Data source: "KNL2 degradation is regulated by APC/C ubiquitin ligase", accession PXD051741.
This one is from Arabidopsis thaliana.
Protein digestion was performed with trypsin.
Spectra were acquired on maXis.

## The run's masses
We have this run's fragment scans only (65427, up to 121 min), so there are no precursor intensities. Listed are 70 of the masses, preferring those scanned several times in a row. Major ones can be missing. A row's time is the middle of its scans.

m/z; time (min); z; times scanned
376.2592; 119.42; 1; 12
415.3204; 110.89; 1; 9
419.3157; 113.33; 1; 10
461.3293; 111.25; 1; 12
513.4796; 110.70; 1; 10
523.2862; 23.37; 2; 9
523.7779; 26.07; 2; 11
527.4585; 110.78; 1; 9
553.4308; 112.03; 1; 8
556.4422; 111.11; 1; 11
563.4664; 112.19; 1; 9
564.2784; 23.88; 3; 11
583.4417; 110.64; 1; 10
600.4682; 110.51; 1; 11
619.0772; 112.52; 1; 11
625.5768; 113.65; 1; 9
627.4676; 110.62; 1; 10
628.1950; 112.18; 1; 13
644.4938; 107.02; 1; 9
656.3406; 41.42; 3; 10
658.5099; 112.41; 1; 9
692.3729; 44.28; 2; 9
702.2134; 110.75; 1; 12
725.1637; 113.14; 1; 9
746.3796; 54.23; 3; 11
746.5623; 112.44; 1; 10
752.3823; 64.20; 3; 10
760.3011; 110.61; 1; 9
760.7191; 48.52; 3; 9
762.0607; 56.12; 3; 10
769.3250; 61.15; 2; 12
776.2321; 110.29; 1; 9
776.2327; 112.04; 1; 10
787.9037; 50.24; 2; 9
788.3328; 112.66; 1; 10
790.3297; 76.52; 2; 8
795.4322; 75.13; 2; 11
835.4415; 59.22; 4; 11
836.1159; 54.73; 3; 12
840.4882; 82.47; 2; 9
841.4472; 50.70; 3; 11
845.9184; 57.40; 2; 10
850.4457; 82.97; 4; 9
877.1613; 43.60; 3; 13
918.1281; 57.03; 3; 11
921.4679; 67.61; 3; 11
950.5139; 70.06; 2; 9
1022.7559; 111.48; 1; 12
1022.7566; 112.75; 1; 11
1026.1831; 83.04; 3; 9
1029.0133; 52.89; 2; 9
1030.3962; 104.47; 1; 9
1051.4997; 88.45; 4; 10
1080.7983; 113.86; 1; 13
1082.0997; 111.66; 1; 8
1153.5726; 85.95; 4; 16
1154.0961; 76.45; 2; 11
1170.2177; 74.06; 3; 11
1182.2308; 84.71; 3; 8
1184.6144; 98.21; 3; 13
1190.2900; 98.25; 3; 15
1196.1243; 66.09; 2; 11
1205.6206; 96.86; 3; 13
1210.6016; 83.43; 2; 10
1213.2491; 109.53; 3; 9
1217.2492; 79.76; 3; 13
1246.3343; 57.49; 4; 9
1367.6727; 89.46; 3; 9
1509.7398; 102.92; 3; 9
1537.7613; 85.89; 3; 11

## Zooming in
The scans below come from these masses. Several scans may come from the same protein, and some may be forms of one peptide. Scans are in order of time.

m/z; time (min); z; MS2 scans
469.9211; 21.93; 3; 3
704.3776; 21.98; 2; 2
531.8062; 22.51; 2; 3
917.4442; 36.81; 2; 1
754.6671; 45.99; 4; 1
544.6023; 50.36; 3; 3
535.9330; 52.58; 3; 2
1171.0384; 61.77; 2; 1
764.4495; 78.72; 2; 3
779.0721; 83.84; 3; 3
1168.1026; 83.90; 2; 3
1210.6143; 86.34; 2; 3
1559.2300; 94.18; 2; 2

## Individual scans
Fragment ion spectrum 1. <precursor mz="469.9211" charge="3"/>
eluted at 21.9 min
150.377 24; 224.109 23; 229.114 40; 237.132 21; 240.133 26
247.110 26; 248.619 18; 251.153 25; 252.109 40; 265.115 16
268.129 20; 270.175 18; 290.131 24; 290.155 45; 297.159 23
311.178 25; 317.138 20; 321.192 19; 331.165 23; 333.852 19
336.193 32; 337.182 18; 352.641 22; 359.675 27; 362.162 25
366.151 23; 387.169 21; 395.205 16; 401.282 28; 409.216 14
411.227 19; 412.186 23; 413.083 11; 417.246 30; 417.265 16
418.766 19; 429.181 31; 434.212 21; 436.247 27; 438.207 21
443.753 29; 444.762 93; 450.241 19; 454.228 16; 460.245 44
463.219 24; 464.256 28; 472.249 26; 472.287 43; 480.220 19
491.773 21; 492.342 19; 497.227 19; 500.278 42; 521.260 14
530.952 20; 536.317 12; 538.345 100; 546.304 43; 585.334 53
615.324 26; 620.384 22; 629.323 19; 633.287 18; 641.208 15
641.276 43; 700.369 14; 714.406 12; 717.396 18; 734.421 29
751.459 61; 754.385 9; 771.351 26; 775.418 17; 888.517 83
Putative peptide: VEYQHNVHLIR
Certainty: firm, 99%
Source protein: Serine/threonine-protein phosphatase BSL3 (BSL3, Q9SHS7) (or a close relative)
Identified fragments:
- y3, 401.282
- y4, 538.345
- y6, 751.459
- y7, 888.517
- y7++, 444.762
- b2, 229.114
- b6, 771.351
- y5-NH3, 620.384
- y6-NH3, 734.421
- y7-NH3++, 436.247
- y8-NH3++, 500.278

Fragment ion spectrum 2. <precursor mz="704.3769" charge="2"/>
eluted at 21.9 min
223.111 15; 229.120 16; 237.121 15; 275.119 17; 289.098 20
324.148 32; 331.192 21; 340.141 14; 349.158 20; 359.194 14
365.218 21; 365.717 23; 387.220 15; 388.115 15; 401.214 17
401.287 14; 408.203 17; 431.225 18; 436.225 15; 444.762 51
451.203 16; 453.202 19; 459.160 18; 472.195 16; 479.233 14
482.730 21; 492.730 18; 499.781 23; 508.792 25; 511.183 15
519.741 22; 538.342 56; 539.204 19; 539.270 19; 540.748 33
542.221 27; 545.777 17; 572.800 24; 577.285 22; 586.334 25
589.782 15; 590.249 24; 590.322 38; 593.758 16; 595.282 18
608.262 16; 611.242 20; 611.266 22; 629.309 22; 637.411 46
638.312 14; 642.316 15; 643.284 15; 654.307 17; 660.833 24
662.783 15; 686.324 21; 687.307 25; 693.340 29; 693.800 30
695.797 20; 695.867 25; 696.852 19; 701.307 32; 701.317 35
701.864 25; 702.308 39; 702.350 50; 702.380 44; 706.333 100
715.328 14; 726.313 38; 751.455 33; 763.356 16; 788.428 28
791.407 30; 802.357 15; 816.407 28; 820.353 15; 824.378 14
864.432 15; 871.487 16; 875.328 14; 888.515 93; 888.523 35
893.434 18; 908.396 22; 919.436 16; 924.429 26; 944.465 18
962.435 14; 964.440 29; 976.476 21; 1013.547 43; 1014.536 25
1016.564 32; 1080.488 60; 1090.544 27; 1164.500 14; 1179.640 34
Same neutral mass as scan 1, in a different charge state and at about the same time. Recurring here: scan 1's b2, y3, y4, y6, y7 and y7++.
Putative peptide: VEYQHNVHLIR
Certainty: firm, 99%
Source protein: Serine/threonine-protein phosphatase BSL3 (BSL3, Q9SHS7) (or a close relative)
Identified fragments:
- y3, 401.287
- y4, 538.342
- y5, 637.411
- y6, 751.455
- y7, 888.515
- y7++, 444.762
- y8, 1016.564
- y8++, 508.792
- y9, 1179.640
- y9++, 590.322
- b2, 229.120
- y7-NH3, 871.487
- prec-NH3++, 695.867

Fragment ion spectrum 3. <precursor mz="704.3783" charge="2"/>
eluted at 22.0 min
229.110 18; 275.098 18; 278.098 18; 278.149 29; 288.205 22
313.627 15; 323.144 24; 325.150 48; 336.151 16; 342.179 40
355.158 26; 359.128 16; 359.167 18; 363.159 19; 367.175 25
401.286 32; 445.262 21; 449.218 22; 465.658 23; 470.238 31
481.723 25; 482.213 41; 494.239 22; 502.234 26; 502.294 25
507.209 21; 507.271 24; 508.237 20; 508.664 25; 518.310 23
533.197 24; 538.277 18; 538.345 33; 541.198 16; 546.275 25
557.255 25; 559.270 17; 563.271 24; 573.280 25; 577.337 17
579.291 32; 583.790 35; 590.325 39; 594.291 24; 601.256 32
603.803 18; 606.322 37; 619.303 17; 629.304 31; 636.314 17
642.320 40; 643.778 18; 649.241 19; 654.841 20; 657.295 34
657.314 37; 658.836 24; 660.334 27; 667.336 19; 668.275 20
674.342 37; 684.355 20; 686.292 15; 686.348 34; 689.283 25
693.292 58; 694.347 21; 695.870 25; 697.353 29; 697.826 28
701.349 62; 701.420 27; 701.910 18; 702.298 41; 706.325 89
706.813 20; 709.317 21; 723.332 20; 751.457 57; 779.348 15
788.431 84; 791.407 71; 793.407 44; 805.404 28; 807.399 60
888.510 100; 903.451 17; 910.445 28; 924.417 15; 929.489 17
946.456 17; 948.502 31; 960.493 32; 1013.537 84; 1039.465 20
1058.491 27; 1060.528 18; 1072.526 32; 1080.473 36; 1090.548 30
Same neutral mass as scan 1, at another charge and at about the same time. Recurring here: that scan's y3, y4, y6 and y7.
Putative peptide: VEYQHNVHLIR
Certainty: good, 90%
Source protein: Serine/threonine-protein phosphatase BSL3 (BSL3, Q9SHS7) (or a close relative)
Identified fragments:
- y2, 288.205
- y3, 401.286
- y4, 538.345
- y6, 751.457
- y7, 888.510
- y9++, 590.325
- y10++, 654.841
- b5, 657.295
- b4-H2O, 502.234
- a5, 629.304
- prec-NH3++, 695.870

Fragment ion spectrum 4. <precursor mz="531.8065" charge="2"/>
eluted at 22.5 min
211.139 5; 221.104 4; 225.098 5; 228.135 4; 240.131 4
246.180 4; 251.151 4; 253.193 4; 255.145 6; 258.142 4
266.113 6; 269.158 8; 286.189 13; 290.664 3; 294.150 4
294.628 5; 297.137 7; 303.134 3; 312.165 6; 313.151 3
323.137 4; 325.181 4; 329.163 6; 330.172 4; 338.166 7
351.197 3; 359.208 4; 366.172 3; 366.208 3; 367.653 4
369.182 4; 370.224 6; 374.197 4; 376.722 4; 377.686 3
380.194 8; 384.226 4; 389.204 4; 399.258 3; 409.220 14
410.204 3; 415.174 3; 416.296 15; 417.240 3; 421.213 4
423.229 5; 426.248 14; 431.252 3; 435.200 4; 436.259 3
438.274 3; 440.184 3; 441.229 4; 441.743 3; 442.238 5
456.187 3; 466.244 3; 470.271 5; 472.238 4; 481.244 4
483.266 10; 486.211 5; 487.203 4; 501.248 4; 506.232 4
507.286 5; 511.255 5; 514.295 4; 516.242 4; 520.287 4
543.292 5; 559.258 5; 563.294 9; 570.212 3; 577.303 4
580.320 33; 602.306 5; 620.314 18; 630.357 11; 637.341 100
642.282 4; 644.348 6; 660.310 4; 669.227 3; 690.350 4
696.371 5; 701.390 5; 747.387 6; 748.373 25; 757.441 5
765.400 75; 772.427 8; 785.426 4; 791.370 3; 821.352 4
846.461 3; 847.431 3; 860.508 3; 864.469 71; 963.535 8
Putative peptide: VVVQGPGPGPR
Certainty: firm, 99%
Source protein: Serine/threonine-protein phosphatase BSL3 (BSL3, Q9SHS7) (or a close relative)
Identified fragments:
- y4, 426.248
- y5, 483.266
- y6, 580.320
- y6++, 290.664
- y7, 637.341
- y8, 765.400
- y9, 864.469
- y10, 963.535
- y2-NH3, 255.145
- y3-NH3, 312.165
- y4-NH3, 409.220
- y5-NH3, 466.244
- y6-NH3, 563.294
- y7-NH3, 620.314
- y8-NH3, 748.373
- internal VQ, 228.135
- internal VVQG, 384.226

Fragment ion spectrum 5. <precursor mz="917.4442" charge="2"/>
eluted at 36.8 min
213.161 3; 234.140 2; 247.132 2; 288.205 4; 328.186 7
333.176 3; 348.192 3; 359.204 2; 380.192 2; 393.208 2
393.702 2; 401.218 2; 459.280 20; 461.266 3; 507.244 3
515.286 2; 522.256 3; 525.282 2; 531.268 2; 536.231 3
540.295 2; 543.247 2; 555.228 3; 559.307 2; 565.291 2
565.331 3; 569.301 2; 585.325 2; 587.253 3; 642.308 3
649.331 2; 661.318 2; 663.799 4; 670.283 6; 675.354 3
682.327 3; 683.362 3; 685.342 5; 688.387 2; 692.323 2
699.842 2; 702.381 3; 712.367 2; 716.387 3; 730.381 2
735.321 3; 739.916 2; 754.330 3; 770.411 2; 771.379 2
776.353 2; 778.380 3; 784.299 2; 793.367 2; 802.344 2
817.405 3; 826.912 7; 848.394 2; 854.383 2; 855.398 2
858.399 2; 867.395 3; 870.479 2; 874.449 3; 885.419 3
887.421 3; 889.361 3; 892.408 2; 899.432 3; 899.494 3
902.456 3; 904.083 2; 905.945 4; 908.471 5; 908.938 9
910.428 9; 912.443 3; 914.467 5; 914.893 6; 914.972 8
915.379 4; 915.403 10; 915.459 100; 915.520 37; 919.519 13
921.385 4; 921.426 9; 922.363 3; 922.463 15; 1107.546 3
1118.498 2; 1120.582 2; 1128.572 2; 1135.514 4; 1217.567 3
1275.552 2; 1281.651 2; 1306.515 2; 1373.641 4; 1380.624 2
Putative peptide: LAGATADVHC(cam)YDVLSNK
Certainty: good, 90%
Source protein: Serine/threonine-protein phosphatase BSL3 (BSL3, Q9SHS7) (or a close relative)
Identified fragments:
- y3, 348.192
- y4, 461.266
- y6, 675.354
- y9, 1135.514
- b13, 1373.641
- y9-NH3, 1118.498
- y10-NH3, 1217.567
- prec-NH3++, 908.938

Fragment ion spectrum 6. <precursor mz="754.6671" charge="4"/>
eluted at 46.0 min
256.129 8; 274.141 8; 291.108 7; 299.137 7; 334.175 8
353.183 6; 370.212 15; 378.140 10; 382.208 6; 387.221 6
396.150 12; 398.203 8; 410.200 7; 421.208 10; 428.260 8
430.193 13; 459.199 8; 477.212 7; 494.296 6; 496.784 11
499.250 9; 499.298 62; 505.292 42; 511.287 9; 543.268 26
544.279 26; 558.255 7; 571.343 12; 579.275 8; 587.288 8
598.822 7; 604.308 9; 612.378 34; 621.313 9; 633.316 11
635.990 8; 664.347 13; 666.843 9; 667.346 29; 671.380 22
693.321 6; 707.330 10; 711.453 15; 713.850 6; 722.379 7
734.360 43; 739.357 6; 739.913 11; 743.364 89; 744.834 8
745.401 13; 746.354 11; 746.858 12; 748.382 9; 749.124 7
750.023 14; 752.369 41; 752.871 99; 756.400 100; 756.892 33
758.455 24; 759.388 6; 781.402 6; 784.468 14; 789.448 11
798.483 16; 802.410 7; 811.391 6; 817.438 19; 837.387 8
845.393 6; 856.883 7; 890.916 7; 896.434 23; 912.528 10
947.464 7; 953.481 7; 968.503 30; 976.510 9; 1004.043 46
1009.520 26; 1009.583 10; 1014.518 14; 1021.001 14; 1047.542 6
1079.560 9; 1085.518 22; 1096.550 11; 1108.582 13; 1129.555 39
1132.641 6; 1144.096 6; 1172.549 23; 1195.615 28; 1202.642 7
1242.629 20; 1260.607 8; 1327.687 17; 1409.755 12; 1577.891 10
Putative peptide: GAEATPSGKPSLSLIKPDSAVPNSVIPAGVR
Certainty: good, 90%
Source protein: Serine/threonine-protein phosphatase BSL3 (BSL3, Q9SHS7)
Identified fragments:
- y5, 499.298
- y6, 612.378
- y7, 711.453
- y8, 798.483
- y9, 912.528
- y10, 1009.583
- y10++, 505.292
- y15++, 739.913
- b5, 430.193
- b10, 896.434
- b12, 1096.550
- b15, 1409.755
- b21++, 1004.043
- b25++, 1202.642
- y10-NH3++, 496.784
- b24-H2O++, 1144.096
- internal PNS, 299.137
- internal AVPN, 382.208
- internal VPNS, 398.203
- internal PNSVI, 511.287

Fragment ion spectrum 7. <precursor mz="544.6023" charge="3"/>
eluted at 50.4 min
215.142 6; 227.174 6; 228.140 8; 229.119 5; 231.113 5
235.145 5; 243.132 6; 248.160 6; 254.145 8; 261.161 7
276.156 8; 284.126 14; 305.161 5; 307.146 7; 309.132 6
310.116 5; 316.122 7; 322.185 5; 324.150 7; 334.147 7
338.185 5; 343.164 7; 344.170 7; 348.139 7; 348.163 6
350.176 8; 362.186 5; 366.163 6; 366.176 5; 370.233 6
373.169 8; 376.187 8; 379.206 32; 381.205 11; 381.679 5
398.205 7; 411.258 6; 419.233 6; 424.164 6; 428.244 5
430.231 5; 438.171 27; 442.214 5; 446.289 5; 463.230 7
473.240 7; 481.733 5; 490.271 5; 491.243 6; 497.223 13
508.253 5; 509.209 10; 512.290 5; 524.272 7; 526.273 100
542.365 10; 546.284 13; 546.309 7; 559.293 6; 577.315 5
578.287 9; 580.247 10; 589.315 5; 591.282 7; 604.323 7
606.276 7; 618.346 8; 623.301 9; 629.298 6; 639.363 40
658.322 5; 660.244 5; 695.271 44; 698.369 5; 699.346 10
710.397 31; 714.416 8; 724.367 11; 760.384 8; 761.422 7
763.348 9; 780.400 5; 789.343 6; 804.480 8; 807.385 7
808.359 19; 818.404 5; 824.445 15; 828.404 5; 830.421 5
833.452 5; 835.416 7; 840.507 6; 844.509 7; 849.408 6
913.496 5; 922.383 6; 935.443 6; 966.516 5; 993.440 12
Putative peptide: GNHEAADINALFGFR
Certainty: firm, 99%
Source protein: Serine/threonine-protein phosphatase BSL3 (BSL3, Q9SHS7) (or a close relative)
Identified fragments:
- y2, 322.185
- y3, 379.206
- y4, 526.273
- y5, 639.363
- y6, 710.397
- y7, 824.445
- b3, 309.132
- b4, 438.171
- b5, 509.209
- b6, 580.247
- b7, 695.271
- b7++, 348.139
- b8, 808.359
- b9, 922.383
- b10, 993.440
- b10++, 497.223
- y2-NH3, 305.161
- y3-NH3, 362.186
- internal DI, 229.119
- internal LF, 261.161

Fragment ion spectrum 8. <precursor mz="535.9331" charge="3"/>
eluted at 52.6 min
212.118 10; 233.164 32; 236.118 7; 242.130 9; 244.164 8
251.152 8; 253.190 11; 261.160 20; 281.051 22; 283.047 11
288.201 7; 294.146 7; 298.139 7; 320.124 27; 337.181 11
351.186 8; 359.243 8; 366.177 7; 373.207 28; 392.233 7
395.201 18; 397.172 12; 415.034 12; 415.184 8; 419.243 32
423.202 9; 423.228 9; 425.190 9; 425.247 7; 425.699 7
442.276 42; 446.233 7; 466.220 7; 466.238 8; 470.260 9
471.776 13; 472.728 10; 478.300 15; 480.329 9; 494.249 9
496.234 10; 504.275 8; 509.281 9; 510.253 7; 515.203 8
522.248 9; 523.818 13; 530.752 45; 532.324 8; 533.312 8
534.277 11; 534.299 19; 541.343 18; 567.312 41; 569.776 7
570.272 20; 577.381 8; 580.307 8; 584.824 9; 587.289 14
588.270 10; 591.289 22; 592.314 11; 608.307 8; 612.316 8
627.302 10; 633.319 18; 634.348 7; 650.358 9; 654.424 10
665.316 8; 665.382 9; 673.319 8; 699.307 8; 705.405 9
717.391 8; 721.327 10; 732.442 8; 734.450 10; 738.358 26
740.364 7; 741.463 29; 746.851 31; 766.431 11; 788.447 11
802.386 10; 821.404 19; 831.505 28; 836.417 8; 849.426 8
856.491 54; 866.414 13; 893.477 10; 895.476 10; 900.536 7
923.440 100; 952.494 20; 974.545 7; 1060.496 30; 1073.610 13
Putative peptide: IFGDLHGQFGDLMR
Certainty: firm, 99%
Source protein: Serine/threonine-protein phosphatase BSL3 (BSL3, Q9SHS7) (or a close relative)
Identified fragments:
- y3, 419.243
- y4, 534.277
- y5, 591.289
- y6, 738.358
- y7, 866.414
- y8, 923.440
- y9, 1060.496
- y9++, 530.752
- y10++, 587.289
- y12++, 673.319
- y13++, 746.851
- b2, 261.160
- b7, 740.364
- y6-NH3, 721.327
- a2, 233.164
- internal FGD, 320.124
- internal DLH, 366.177

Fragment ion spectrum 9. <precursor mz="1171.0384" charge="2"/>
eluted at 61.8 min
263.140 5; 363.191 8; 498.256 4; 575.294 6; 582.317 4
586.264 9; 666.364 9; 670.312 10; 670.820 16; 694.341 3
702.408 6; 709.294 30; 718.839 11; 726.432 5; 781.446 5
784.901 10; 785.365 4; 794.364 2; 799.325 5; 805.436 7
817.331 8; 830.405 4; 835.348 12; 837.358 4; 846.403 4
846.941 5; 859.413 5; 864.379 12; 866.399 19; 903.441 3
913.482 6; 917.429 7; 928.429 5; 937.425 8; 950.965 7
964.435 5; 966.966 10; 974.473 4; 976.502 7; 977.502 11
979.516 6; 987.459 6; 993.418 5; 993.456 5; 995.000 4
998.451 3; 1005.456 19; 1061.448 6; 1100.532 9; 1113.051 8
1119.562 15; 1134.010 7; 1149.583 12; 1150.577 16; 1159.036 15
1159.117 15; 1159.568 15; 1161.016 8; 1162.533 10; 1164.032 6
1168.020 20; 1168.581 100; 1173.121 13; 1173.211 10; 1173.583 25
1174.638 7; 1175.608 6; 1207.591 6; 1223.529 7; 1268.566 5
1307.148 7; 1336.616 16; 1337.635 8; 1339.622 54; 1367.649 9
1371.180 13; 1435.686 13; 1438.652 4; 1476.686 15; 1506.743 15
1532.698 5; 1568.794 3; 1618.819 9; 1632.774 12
Putative peptide: MVEDSSSVAVLDTAAGVWC(cam)DTK
Certainty: good, 90%
Source protein: Serine/threonine-protein phosphatase BSL3 (BSL3, Q9SHS7) (or a close relative)
Identified fragments:
- y3, 363.191
- y5, 709.294
- y11, 1223.529
- y12, 1336.616
- y13, 1435.686
- b8, 835.348
- b10, 1005.456
- b15, 1476.686
- b17, 1632.774
- b8-H2O, 817.331
- b11-H2O, 1100.532
- prec-NH3++, 1162.533

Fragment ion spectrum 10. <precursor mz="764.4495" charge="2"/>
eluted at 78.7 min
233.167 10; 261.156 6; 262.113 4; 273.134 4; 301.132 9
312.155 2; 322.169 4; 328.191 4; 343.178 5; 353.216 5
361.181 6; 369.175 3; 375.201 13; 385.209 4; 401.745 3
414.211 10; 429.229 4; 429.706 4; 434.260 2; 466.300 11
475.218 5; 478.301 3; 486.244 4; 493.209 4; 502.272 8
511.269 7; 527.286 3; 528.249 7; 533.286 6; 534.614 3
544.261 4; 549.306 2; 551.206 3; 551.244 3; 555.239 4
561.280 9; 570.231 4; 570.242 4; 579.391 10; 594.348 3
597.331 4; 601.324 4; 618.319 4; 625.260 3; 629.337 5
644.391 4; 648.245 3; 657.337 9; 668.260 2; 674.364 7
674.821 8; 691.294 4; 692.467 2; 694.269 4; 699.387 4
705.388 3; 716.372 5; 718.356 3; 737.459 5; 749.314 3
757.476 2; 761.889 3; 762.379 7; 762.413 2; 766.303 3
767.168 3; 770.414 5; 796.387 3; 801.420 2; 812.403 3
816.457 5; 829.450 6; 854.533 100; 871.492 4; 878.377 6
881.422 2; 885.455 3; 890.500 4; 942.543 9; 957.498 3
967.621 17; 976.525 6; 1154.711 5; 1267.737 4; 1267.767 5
Putative peptide: LFNWLPLAALIEK
Certainty: firm, 99%
Source protein: Serine/threonine-protein phosphatase BSL3 (BSL3, Q9SHS7)
Identified fragments:
- y6, 644.391
- y7, 757.476
- y8, 854.533
- y9, 967.621
- y11, 1267.737
- b2, 261.156
- b3, 375.201
- b4, 561.280
- b5, 674.364
- y12-NH3++, 699.387
- b4-NH3, 544.261
- b5-NH3, 657.337
- a2, 233.167
- a4, 533.286
- internal PLAA, 353.216
- internal NWL, 414.211
- internal PLAAL, 466.300

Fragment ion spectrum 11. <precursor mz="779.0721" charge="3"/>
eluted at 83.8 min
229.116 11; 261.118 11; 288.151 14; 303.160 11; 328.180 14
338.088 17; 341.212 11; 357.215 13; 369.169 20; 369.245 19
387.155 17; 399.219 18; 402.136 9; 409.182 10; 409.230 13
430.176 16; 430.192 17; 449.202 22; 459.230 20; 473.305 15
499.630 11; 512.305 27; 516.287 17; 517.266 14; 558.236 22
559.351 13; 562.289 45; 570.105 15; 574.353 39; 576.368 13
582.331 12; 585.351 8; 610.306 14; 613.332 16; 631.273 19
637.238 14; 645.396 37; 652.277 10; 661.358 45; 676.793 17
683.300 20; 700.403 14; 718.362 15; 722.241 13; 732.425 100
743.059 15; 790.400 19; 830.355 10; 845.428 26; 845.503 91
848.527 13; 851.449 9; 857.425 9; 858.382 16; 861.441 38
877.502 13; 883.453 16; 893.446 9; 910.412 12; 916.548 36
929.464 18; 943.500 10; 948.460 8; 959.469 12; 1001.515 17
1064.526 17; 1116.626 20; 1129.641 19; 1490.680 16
Putative peptide: GVEYLVEASAAEAEAISATLAAAK
Certainty: firm, 99%
Source protein: Serine/threonine-protein phosphatase BSL3 (BSL3, Q9SHS7) (or a close relative)
Identified fragments:
- y5, 473.305
- y6, 574.353
- y7, 645.396
- y8, 732.425
- y9, 845.503
- y10, 916.548
- y12, 1116.626
- b4, 449.202
- b5, 562.289
- b6, 661.358
- b7, 790.400
- b8, 861.441
- b9, 948.460
- b15, 1490.680
- internal ATLA, 357.215

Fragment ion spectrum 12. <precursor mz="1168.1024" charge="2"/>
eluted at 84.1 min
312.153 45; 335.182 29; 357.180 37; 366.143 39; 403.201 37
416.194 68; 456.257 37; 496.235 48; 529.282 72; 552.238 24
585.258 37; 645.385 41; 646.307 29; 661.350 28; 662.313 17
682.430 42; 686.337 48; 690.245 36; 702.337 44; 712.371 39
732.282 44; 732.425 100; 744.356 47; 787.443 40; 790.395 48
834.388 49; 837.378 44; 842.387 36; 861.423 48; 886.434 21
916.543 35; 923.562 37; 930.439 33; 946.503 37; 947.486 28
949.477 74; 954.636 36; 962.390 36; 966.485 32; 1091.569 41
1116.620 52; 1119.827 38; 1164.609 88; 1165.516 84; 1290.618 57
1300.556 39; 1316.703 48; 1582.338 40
The same neutral mass as scan 11, at another charge and at about the same time. Shared peaks include that scan's b6, b7, b8, y7, y8, y10 and y12.
Putative peptide: GVEYLVEASAAEAEAISATLAAAK
Certainty: good, 90%
Source protein: Serine/threonine-protein phosphatase BSL3 (BSL3, Q9SHS7) (or a close relative)
Identified fragments:
- y7, 645.385
- y8, 732.425
- y10, 916.543
- y12, 1116.620
- y14, 1316.703
- b6, 661.350
- b7, 790.395
- b8, 861.423
- b13, 1290.618
- b9-H2O, 930.439

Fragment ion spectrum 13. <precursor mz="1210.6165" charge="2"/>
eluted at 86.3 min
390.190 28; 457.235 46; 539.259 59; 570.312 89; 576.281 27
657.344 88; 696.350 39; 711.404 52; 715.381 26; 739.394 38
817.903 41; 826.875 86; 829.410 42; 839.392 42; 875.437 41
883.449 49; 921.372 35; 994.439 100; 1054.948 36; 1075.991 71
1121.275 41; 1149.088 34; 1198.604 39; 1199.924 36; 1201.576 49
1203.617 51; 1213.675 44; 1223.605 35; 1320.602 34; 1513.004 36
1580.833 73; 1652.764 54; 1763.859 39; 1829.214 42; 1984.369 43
Putative peptide: DLLDISPTLTEAAGAIVDDSFTR
Certainty: good, 90%
Source protein: Glycerol-3-phosphate acyltransferase 9 (GPAT9, Q8GWG0)
Identified fragments:
- y7, 839.392
- y11++, 576.281
- y17, 1763.859
- b4, 457.235
- b5, 570.312
- b6, 657.344
- b11, 1198.604

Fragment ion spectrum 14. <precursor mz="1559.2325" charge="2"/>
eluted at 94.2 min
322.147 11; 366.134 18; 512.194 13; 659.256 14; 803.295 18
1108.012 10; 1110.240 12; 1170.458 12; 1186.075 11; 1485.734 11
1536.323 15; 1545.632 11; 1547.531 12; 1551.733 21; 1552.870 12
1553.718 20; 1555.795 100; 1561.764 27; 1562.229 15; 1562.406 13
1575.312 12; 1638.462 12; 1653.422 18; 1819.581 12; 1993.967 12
Putative peptide: none found

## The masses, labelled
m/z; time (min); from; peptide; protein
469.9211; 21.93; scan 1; VEYQHNVHLIR; BSL3 (or a close relative)
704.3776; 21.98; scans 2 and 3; VEYQHNVHLIR; BSL3 (or a close relative)
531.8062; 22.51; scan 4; VVVQGPGPGPR; BSL3 (or a close relative)
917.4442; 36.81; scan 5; LAGATADVHC(cam)YDVLSNK; BSL3 (or a close relative)
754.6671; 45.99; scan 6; GAEATPSGKPSLSLIKPDSAVPNSVIPAGVR; BSL3
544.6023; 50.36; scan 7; GNHEAADINALFGFR; BSL3 (or a close relative)
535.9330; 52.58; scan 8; IFGDLHGQFGDLMR; BSL3 (or a close relative)
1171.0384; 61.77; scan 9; MVEDSSSVAVLDTAAGVWC(cam)DTK; BSL3 (or a close relative)
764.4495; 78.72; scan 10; LFNWLPLAALIEK; BSL3
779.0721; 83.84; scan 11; GVEYLVEASAAEAEAISATLAAAK; BSL3 (or a close relative)
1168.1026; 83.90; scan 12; GVEYLVEASAAEAEAISATLAAAK; BSL3 (or a close relative)
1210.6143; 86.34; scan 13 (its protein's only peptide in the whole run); DLLDISPTLTEAAGAIVDDSFTR; GPAT9 (rests on one peptide)
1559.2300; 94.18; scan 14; unknown; -

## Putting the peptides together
- Scans 1, 2, 3, 4, 5, 6, 7, 8, 9, 10, 11 and 12: 9 peptides of Serine/threonine-protein phosphatase BSL3 (BSL3, Q9SHS7). These scans cover residues 147-163, 220-230, 360-381, 523-546, 562-592, 706-719, 763-788 and 810-822 of its 1006 residues. 7 of the peptides could also come from a close relative.